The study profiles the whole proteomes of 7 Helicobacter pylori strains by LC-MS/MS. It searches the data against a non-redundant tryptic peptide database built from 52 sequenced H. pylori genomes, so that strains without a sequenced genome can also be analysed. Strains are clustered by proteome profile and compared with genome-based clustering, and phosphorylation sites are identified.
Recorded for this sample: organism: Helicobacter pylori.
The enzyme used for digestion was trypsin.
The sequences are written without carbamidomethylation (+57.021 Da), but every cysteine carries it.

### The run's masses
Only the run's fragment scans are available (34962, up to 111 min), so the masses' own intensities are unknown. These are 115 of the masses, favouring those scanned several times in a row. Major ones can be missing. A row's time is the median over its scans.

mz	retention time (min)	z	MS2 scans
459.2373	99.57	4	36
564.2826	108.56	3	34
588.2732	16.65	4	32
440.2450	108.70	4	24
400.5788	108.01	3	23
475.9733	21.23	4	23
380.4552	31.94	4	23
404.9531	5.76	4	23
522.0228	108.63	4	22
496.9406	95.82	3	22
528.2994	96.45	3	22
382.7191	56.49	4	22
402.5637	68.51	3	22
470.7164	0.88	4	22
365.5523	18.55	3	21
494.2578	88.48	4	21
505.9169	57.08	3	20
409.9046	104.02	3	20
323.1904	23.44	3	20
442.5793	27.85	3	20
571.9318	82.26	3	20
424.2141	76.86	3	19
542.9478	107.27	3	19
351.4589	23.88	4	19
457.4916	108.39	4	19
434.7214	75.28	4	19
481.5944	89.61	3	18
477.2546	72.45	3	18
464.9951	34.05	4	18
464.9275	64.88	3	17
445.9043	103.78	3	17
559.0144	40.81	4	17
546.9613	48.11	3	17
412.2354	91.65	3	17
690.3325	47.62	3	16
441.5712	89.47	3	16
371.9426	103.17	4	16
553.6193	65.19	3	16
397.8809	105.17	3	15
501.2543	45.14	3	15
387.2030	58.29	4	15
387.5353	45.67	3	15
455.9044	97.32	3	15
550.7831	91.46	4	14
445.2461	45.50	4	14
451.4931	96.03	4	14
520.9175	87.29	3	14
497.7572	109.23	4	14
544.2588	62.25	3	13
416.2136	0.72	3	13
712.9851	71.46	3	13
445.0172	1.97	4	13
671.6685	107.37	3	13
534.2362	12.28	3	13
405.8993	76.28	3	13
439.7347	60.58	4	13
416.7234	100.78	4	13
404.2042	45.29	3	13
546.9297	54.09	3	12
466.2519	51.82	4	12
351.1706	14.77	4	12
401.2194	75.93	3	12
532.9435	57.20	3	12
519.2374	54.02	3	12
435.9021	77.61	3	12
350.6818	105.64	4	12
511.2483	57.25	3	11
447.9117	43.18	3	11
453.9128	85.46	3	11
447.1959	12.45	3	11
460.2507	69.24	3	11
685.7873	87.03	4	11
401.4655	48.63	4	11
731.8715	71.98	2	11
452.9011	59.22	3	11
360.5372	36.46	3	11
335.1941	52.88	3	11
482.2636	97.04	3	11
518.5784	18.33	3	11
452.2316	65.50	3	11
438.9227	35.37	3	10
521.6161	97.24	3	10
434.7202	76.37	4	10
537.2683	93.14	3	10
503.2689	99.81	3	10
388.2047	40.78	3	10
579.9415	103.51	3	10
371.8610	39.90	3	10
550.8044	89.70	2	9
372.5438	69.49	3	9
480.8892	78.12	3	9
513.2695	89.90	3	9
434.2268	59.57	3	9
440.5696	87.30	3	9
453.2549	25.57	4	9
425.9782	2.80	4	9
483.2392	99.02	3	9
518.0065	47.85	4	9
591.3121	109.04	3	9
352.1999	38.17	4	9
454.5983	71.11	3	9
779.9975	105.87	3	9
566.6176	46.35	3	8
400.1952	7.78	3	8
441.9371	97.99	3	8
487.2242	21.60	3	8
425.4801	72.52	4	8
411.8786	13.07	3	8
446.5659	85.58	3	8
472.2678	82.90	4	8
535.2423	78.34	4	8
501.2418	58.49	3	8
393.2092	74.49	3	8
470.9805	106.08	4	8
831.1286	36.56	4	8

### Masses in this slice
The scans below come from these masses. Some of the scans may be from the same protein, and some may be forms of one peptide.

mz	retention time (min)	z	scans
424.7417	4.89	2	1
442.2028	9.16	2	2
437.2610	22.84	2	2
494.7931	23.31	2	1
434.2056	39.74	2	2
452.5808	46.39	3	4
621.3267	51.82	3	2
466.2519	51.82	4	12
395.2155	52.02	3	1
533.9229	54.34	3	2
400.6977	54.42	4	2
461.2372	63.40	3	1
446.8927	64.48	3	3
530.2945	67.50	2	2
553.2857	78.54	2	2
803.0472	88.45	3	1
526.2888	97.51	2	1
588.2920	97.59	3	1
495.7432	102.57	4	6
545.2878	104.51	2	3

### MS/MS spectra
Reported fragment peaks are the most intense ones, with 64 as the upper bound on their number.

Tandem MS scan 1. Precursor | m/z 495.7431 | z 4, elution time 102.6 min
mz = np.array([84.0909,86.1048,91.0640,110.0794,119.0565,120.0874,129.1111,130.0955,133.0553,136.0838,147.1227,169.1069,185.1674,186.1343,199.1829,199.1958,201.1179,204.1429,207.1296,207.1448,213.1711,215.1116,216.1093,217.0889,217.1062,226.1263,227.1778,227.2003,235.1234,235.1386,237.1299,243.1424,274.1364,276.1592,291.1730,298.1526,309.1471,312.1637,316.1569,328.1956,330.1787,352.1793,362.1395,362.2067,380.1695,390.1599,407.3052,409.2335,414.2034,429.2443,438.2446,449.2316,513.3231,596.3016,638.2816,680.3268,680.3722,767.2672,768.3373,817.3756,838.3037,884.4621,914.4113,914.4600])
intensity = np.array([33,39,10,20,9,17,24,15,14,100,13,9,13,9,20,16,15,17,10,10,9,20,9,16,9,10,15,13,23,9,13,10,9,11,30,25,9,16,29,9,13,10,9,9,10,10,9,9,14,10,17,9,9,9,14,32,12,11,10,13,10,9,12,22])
Assigned peaks: 291.1730 y3+ | 438.2446 y4+ | 312.1637 y7++ | 680.3268 y8+ | 914.4600 y10+ | 638.2816 y14++ | 227.1778 b2+ | 274.1364 y3-NH3+ | 199.1829 a2+
Top hit: IIVDTYGGSCPHGGGAFSGK - 90%

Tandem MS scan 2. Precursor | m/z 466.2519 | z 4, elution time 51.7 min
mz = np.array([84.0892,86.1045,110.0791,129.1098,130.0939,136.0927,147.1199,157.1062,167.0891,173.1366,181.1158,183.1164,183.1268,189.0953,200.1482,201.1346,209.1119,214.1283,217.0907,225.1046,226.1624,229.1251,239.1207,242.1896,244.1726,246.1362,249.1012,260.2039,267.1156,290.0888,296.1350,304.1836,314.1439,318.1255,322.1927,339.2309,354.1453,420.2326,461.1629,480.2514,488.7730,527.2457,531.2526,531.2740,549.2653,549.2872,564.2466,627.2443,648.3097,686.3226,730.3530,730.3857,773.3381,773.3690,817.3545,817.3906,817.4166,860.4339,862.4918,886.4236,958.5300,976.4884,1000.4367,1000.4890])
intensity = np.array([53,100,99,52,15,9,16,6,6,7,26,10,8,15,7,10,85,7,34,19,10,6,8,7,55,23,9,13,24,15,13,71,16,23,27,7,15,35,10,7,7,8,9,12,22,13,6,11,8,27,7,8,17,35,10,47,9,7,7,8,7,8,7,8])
Assigned peaks: 260.2039 y2+ | 420.2326 y3+ | 549.2653 y4+ | 686.3226 y5+ | 773.3690 y6+ | 1000.4890 y8+ | 322.1927 b3+ | 183.1164 b5+++ | 862.4918 b8+ | 488.7730 b9++ | 242.1896 y2-H2O+ | 531.2526 y4-H2O+ | 304.1836 b3-H2O+ | 958.5300 b9-H2O+ | 480.2514 b9-NH3++
Top hit: HALKPSEVNISHECLK - 99%

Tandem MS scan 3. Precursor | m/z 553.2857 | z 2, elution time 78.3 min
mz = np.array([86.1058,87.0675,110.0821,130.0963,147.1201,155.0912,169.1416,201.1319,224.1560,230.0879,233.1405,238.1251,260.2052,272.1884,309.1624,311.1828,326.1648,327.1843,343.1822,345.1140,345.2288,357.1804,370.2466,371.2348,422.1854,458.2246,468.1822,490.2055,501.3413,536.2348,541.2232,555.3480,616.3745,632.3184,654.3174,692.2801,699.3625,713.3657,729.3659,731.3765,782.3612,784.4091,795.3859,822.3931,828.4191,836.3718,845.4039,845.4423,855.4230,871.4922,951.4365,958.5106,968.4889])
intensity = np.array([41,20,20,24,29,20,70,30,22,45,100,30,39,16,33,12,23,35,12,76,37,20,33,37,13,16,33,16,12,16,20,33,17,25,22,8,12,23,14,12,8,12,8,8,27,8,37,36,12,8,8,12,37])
Assigned peaks: 501.3413 y4+ | 616.3745 y5+ | 845.4423 y7+ | 958.5106 y8+ | 490.2055 b4+ | 370.2466 y3-H2O+ | 371.2348 y3-NH3+ | 828.4191 y7-NH3+ | 654.3174 b6-CH4SO+
Top hit: M[+15.9949]INDDIQLK - 90%

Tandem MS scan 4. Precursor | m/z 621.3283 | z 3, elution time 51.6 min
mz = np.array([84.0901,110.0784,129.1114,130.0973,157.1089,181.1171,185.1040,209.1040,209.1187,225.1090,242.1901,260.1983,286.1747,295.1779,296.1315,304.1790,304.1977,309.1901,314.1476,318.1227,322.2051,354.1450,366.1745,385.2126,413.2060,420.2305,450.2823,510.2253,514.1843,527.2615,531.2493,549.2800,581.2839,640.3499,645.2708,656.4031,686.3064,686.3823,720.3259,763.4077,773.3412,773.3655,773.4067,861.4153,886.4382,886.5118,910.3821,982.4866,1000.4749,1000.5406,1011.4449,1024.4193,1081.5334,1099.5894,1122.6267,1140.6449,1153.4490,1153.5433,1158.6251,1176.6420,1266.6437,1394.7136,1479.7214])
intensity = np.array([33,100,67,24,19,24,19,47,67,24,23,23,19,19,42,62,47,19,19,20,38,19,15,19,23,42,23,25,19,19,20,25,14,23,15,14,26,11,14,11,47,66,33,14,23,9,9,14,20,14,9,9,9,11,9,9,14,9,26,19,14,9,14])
Same neutral mass as scan 2, in a different charge state and at about the same time. The peaks in common include that scan's y2+, y3+, y6+ and y8+.
Assigned peaks: 260.1983 y2+ | 420.2305 y3+ | 549.2800 y4+ | 773.3655 y6+ | 886.4382 y7+ | 1000.4749 y8+ | 209.1040 b2+ | 450.2823 b4+ | 763.4077 b7+ | 1176.6420 b11+ | 531.2493 y4-H2O+ | 982.4866 y8-H2O+ | 1081.5334 y9-H2O+ | 304.1790 b3-H2O+ | 1158.6251 b11-H2O+ | 354.1450 int SHE | 413.2060 int PSEV
Top hit: HALKPSEVNISHECLK - 99%

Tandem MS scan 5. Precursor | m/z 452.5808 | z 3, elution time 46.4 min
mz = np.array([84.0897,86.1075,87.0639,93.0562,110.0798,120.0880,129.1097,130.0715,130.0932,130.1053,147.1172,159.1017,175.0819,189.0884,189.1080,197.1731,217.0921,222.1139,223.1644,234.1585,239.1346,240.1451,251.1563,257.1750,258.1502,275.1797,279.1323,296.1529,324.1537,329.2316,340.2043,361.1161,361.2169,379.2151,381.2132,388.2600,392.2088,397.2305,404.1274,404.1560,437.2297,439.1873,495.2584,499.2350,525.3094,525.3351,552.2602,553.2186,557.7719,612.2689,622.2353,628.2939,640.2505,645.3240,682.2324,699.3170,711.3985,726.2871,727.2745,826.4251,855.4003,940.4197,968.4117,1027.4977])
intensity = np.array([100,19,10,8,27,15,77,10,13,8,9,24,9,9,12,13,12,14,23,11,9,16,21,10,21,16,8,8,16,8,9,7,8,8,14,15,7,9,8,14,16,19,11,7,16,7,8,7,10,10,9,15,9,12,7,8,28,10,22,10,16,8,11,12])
Assigned peaks: 388.2600 y3+ | 525.3094 y4+ | 711.3985 y5+ | 826.4251 y6+ | 1027.4977 y8+ | 557.7719 y9++ | 645.3240 b6+ | 258.1502 y2-NH3+ | 628.2939 b6-NH3+
Top hit: KLSSNDWHIQK - 90%

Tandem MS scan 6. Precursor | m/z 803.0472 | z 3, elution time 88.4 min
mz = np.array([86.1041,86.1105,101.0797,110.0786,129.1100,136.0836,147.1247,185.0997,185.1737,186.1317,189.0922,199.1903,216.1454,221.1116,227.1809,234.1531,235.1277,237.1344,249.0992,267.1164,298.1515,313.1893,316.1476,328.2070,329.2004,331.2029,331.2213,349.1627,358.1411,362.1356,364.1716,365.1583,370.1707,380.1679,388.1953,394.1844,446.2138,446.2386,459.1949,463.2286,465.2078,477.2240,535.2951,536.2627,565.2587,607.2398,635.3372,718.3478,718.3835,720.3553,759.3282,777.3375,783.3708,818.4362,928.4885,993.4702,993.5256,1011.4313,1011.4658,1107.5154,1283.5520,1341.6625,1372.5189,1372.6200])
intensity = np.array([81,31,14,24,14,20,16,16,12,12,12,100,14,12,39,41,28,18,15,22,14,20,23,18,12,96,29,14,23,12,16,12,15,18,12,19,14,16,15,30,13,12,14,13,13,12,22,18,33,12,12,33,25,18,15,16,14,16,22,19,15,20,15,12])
Assigned peaks: 331.2029 y3+ | 718.3835 y7+ | 1341.6625 y14+ | 313.1893 y3-H2O+
Top hit: IIVDTYGGSCPHGGGAFSGKDPSK - 60%; else anything else - 40%

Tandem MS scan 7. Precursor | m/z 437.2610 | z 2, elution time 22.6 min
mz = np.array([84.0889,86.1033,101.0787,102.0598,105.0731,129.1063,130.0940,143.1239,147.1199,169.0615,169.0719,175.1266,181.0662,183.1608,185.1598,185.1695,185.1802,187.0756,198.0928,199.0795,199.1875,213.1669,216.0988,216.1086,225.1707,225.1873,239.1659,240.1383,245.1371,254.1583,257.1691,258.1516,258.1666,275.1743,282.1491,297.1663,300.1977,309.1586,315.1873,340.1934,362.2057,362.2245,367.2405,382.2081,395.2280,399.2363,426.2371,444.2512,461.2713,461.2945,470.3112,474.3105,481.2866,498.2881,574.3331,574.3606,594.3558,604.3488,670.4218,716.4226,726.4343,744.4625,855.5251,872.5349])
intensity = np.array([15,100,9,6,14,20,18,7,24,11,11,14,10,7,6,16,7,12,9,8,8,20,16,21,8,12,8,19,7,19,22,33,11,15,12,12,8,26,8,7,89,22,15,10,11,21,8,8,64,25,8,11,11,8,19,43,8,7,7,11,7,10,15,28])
Assigned peaks: 275.1743 y2+ | 362.2057 y3+ | 461.2713 y4+ | 574.3606 y5+ | 744.4625 y7+ | 187.0756 b2+ | 258.1516 y2-NH3+ | 444.2512 y4-NH3+ | 670.4218 y6-NH3+ | 169.0615 b2-H2O+ | 282.1491 b3-H2O+ | 395.2280 b4-H2O+
Top hit: EGILVSQK - 99%

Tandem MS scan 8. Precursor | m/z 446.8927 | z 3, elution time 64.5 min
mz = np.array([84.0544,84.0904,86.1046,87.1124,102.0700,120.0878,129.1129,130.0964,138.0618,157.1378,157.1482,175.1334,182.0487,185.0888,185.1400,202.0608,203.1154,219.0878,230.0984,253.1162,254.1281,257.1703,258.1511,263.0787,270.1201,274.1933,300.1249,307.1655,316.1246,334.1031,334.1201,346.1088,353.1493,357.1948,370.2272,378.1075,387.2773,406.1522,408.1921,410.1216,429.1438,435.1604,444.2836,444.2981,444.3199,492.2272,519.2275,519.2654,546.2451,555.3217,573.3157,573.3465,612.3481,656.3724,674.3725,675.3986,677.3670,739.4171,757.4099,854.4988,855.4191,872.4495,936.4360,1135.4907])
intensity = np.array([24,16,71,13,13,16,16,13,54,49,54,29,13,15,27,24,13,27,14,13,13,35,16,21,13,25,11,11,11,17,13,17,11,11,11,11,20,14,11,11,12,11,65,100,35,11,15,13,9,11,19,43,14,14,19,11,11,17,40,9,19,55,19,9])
Assigned peaks: 274.1933 y2+ | 387.2773 y3+ | 444.2981 y4+ | 573.3465 y5+ | 674.3725 y6+ | 936.4360 y8+ | 555.3217 y5-H2O+ | 656.3724 y6-H2O+ | 157.1378 a2+
Top hit: AIAM[+15.9949]DM[+15.9949]TEGLVR - 90%

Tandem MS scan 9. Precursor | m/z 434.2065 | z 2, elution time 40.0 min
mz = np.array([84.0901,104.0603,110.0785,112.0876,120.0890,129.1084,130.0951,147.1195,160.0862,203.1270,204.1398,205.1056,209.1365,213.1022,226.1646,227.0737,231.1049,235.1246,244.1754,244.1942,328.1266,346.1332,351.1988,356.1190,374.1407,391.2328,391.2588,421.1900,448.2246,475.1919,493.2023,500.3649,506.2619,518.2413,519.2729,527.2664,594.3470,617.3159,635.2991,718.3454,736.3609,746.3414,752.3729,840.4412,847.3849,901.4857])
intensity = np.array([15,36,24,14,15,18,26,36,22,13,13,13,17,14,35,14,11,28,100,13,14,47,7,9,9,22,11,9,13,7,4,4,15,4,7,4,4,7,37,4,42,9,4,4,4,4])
Assigned peaks: 391.2328 y3+ | 506.2619 y4+ | 635.2991 y5+ | 736.3609 y6+ | 718.3454 y6-H2O+
Top hit: MTEDFPK - 98%

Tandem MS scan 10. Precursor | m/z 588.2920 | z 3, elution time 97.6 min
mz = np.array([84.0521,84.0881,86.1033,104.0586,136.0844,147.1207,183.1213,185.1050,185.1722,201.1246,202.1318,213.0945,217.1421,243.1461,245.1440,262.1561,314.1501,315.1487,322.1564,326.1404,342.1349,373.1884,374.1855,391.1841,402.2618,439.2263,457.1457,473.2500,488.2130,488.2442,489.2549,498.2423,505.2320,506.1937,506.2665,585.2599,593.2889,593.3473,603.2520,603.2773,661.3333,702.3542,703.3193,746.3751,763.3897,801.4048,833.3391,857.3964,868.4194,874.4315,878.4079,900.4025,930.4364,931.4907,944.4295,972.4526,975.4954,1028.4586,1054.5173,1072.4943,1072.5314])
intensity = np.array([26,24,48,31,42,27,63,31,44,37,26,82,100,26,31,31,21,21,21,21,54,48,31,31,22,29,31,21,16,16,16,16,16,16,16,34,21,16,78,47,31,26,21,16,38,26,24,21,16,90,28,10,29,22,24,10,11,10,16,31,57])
Assigned peaks: -
Top hit: unidentified

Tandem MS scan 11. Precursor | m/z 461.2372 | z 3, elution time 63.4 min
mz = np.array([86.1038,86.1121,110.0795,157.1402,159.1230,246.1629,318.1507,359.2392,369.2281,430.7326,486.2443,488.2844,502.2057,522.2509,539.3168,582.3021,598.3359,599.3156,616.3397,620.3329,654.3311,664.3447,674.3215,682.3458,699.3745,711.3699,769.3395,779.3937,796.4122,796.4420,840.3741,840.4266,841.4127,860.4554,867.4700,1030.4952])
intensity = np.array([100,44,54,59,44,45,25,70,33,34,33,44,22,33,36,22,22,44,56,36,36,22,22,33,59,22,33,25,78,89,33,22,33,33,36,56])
Assigned peaks: 359.2392 y3+ | 488.2844 y4+ | 616.3397 y5+ | 522.2509 b5+ | 598.3359 y5-H2O+ | 599.3156 y5-NH3+ | 699.3745 y6-CH4SO+ | 867.4700 y8-CH4SO+
Top hit: TSVYAPM[+15.9949]QEIAR - 90%

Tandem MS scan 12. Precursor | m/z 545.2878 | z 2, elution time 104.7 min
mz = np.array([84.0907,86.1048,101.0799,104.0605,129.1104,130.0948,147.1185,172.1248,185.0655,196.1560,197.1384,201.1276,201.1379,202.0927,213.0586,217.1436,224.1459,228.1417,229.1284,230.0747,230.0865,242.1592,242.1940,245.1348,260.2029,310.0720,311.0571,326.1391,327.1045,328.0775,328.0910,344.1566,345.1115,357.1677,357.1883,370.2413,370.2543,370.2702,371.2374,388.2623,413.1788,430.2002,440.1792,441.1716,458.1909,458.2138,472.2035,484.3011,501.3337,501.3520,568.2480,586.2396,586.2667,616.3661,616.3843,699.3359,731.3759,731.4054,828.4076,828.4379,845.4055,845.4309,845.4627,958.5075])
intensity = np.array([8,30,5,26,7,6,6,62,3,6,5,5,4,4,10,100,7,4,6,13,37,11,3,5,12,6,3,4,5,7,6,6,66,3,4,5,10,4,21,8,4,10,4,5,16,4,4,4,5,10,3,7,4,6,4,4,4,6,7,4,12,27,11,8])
Compared with scan 3, this peptide measures about 16.00 Da lighter. Recurring here: that scan's y4+, y5+, y7+ and y8+.
Assigned peaks: 388.2623 y3+ | 501.3337 y4+ | 616.3661 y5+ | 731.4054 y6+ | 845.4309 y7+ | 958.5075 y8+ | 245.1348 b2+ | 357.1883 y6-H2O++ | 828.4076 y7-NH3+
Top hit: MINDDIQLK - 90%

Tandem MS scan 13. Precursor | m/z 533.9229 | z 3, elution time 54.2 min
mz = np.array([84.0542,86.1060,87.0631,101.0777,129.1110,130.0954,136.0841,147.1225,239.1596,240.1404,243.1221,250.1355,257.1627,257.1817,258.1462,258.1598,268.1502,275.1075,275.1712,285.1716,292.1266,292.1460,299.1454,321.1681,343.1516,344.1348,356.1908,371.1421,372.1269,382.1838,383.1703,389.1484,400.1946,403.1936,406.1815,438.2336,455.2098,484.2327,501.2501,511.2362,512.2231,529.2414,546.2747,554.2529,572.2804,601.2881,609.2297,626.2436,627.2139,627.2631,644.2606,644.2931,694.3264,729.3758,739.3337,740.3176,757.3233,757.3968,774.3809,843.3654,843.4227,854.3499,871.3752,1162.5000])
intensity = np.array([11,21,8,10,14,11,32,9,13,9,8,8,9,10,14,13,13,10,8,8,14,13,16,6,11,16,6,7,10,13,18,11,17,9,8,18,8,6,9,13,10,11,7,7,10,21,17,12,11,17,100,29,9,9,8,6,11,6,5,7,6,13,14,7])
Assigned peaks: 275.1712 y2+ | 438.2336 y3+ | 601.2881 y4+ | 285.1716 b2+ | 400.1946 b3+ | 529.2414 b4+ | 644.2606 b5+ | 871.3752 b7+ | 1162.5000 b9+ | 257.1627 y2-H2O+ | 258.1462 y2-NH3+ | 382.1838 b3-H2O+ | 383.1703 b3-NH3+ | 626.2436 b5-H2O+ | 739.3337 b6-H2O+ | 740.3176 b6-NH3+ | 854.3499 b7-NH3+ | 356.1908 int LNQ
Top hit: QRDEDLNQYYQK - 99%

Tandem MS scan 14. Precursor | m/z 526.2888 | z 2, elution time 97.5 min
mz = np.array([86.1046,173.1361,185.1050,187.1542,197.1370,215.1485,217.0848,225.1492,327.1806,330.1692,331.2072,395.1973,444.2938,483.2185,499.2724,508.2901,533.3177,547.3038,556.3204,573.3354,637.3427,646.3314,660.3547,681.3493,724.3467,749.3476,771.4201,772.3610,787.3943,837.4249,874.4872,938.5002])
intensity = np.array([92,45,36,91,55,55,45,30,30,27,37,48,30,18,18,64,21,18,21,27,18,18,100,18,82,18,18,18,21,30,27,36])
Assigned peaks: 395.1973 y3+ | 508.2901 y4+ | 724.3467 y6+ | 837.4249 y7+ | 938.5002 y8+ | 660.3547 y6-CH4SO+ | 874.4872 y8-CH4SO+ | 330.1692 int ISE
Top hit: ITISEIM[+15.9949]TK - 99%

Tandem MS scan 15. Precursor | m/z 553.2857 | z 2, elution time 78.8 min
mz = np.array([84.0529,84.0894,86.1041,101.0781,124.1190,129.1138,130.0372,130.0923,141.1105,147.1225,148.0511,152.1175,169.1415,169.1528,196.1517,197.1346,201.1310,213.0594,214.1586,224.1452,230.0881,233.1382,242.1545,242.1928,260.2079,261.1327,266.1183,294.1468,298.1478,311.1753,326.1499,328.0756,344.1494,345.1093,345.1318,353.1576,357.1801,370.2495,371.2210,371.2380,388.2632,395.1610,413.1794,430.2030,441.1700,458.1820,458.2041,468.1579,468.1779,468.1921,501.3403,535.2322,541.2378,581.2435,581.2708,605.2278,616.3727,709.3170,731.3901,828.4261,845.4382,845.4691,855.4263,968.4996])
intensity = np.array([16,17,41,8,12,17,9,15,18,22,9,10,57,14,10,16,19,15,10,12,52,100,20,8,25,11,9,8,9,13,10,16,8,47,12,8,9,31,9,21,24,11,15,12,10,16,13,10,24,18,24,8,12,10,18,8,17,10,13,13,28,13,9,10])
Same precursor as scan 3. Recurring here: that scan's y4+, y5+ and y7+.
Assigned peaks: 501.3403 y4+ | 616.3727 y5+ | 731.3901 y6+ | 845.4382 y7+ | 605.2278 b5+ | 828.4261 y7-NH3+
Top hit: M[+15.9949]INDDIQLK - 90%

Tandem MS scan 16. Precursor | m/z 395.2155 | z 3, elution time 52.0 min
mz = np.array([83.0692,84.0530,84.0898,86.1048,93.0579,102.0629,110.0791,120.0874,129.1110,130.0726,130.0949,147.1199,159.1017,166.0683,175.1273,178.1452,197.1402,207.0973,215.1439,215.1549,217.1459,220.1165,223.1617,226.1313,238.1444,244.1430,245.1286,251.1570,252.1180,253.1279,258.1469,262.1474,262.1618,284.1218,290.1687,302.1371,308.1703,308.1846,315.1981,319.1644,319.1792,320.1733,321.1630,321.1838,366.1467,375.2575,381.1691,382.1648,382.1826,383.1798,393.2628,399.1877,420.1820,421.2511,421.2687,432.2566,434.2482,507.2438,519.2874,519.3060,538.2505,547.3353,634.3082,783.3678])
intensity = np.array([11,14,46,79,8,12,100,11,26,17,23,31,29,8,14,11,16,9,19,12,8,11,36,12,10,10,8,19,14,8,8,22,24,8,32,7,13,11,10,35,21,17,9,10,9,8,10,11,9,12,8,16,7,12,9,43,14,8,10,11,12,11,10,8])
Assigned peaks: 262.1474 y2+ | 432.2566 y4+ | 519.2874 y5+ | 634.3082 y6+ | 382.1826 y7++ | 308.1703 b3+ | 421.2511 b4+ | 244.1430 y2-H2O+ | 245.1286 y2-NH3+
Top hit: HIGIEDSGISR - 90%

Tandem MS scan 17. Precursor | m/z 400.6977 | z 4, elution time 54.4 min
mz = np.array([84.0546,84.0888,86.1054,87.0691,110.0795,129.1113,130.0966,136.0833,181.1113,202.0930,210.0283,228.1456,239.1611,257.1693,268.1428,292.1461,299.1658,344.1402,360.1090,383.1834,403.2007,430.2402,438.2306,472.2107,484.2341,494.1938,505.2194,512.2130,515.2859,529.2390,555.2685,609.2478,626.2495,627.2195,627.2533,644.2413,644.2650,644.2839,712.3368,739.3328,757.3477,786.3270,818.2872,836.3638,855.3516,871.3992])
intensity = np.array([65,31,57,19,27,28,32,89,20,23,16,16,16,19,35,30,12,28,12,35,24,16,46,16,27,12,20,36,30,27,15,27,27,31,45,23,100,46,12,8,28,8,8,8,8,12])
Same neutral mass as scan 13, in a different charge state and at about the same time. Recurring here: scan 13's b4+, b5+ and y3+.
Assigned peaks: 438.2306 y3+ | 529.2390 b4+ | 644.2650 b5+ | 757.3477 b6+ | 871.3992 b7+ | 712.3368 y5-NH3+ | 268.1428 b2-NH3+ | 512.2130 b4-NH3+ | 626.2495 b5-H2O+ | 739.3328 b6-H2O+ | 257.1693 a2+
Top hit: QRDEDLNQYYQK - 90%

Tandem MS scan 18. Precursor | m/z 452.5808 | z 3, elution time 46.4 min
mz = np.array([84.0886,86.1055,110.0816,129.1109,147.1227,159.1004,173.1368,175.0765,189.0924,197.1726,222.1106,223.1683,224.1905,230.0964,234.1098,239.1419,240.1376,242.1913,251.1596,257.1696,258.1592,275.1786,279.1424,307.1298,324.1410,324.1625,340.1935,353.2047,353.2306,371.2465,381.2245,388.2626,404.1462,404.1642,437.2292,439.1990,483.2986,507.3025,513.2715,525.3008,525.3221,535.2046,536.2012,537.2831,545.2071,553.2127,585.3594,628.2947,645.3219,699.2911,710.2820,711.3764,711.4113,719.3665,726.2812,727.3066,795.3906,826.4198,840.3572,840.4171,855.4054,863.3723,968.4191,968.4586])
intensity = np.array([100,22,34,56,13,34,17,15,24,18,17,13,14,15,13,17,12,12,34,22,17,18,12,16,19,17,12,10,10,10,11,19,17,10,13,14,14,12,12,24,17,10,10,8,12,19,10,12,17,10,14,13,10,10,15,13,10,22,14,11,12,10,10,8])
The same precursor as scan 5 and at about the same time. Recurring here: scan 5's b6+, y3+, y4+ and y6+.
Assigned peaks: 388.2626 y3+ | 525.3221 y4+ | 826.4198 y6+ | 645.3219 b6+ | 968.4586 b8+ | 507.3025 y4-H2O+ | 513.2715 b5-NH3+ | 628.2947 b6-NH3+
Top hit: KLSSNDWHIQK - 90%

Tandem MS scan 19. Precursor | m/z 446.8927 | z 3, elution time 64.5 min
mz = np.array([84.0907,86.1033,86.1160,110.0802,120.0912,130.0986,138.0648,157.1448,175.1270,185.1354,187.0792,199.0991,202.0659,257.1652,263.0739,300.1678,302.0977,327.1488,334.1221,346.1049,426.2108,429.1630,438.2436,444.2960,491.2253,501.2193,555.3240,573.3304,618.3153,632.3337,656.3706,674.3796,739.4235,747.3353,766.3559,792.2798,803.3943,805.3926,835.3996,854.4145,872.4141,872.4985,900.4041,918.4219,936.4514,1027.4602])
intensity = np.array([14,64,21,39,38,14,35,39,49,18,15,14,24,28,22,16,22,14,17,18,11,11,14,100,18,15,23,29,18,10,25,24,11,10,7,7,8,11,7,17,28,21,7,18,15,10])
The same precursor as scan 8 and at about the same time. The peaks in common include that scan's y4+, y6+ and y8+.
Assigned peaks: 444.2960 y4+ | 573.3304 y5+ | 674.3796 y6+ | 936.4514 y8+ | 257.1652 y2-NH3+ | 555.3240 y5-H2O+ | 656.3706 y6-H2O+ | 803.3943 y7-H2O+ | 918.4219 y8-H2O+
Top hit: AIAM[+15.9949]DM[+15.9949]TEGLVR - 90%

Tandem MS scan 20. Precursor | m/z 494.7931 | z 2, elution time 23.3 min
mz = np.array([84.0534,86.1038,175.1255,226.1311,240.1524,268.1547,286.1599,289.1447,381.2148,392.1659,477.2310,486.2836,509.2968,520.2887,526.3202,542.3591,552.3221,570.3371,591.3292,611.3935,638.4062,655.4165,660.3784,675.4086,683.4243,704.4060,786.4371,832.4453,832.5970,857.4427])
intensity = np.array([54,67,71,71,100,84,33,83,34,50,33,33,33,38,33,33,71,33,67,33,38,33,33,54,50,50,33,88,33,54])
Assigned peaks: 520.2887 y4+ | 591.3292 y5+ | 704.4060 y6+ | 570.3371 b5+ | 683.4243 b6+ | 552.3221 b5-H2O+ | 486.2836 parent-NH3++
Top hit: RQIATIMR - 99%

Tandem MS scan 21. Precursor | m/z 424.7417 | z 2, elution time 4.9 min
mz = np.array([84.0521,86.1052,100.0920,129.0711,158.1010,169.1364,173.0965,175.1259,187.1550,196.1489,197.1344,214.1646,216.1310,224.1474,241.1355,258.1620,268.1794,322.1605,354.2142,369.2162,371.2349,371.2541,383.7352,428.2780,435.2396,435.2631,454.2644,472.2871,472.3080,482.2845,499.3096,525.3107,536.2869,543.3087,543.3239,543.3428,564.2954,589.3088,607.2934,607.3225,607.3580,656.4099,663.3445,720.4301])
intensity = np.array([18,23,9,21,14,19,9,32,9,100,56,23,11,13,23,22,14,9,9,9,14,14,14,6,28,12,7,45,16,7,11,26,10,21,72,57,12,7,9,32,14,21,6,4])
Assigned peaks: 322.1605 y2+ | 435.2396 y3+ | 536.2869 y4+ | 607.3225 y5+ | 472.2871 y4-CH4SO+ | 543.3239 y5-CH4SO+ | 589.3088 y5-H2O+ | 656.4099 y6-CH4SO+
Top hit: QIATIM[+15.9949]R - 90%

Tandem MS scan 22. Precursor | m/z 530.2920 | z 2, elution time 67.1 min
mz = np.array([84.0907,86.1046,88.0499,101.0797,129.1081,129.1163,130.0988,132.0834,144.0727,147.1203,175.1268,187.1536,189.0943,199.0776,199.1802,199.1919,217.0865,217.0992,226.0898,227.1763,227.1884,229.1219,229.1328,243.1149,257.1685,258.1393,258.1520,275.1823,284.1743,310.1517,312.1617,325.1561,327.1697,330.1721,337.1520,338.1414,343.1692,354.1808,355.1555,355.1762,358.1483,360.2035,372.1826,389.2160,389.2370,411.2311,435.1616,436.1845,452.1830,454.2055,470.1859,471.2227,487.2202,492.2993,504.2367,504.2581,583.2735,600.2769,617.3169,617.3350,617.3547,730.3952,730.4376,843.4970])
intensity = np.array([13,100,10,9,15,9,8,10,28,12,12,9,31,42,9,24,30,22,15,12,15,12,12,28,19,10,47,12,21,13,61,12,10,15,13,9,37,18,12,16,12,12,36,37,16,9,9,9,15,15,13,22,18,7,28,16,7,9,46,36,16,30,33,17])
Assigned peaks: 389.2160 y3+ | 504.2367 y4+ | 617.3169 y5+ | 730.3952 y6+ | 843.4970 y7+ | 330.1721 b3+ | 372.1826 y3-NH3+ | 487.2202 y4-NH3+
Top hit: DTLILDNQK - 99%

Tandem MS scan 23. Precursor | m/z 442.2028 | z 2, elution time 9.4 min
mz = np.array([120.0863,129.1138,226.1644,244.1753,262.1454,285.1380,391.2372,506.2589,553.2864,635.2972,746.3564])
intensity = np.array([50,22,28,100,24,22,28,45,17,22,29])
Compared with scan 9, the neutral mass is about 15.99 Da heavier. The peaks in common include that scan's y3+, y4+ and y5+.
Assigned peaks: 391.2372 y3+ | 506.2589 y4+ | 635.2972 y5+
Top hit: M[+15.9949]TEDFPK - 99%

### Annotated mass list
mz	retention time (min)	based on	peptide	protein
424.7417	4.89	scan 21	QIATIM[+15.9949]R	lon
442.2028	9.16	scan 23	M[+15.9949]TEDFPK	lon
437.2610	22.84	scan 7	EGILVSQK	Carboxyl-terminal protease (A0A6F8E842)
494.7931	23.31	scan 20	RQIATIMR	lon
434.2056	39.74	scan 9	MTEDFPK	lon
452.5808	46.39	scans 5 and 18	KLSSNDWHIQK	META domain-containing protein (A0AAW8XFD2)
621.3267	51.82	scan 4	HALKPSEVNISHECLK	lon
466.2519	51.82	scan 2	HALKPSEVNISHECLK	lon
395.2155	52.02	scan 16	HIGIEDSGISR	META domain-containing protein (A0AAW8XFD2)
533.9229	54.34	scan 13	QRDEDLNQYYQK	lon
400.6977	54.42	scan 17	QRDEDLNQYYQK	lon
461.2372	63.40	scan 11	TSVYAPM[+15.9949]QEIAR	metK
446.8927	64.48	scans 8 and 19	AIAM[+15.9949]DM[+15.9949]TEGLVR	atpD
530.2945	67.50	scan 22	DTLILDNQK	META domain-containing protein (A0AAW8XFD2)
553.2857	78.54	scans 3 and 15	M[+15.9949]INDDIQLK	Carboxyl-terminal protease (A0A6F8E842)
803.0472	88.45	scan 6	IIVDTYGGSCPHGGGAFSGKDPSK (uncertain)	metK, if the peptide is right
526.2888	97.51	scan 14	ITISEIM[+15.9949]TK	Carboxyl-terminal protease (A0A6F8E842)
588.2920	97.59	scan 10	unassigned	-
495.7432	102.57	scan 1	IIVDTYGGSCPHGGGAFSGK	metK
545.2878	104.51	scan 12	MINDDIQLK	Carboxyl-terminal protease (A0A6F8E842)

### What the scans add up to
- Scans 1 and 11: 2 peptides of S-adenosylmethionine synthase (metK, P56460). These scans cover residues 60-71 and 247-266 of its 385 residues. Scan 6 may belong here too.
- Scans 2, 4, 9, 13, 17, 20, 21 and 23: 5 peptides of Lon protease (lon, A0A6F8EKQ1). These scans cover residues 1-7, 244-255, 526-541 and 558-565 of its 834 residues.
- Scans 3, 7, 12, 14 and 15: 3 peptides of Carboxyl-terminal protease (A0A6F8E842). These scans cover residues 65-73, 260-267 and 422-430 of its 454 residues.
- Scans 5, 16, 18 and 22: 3 peptides of META domain-containing protein (RGC53_01645, A0AAW8XFD2). These scans cover residues 28-38, 139-149 and 179-187 of its 195 residues.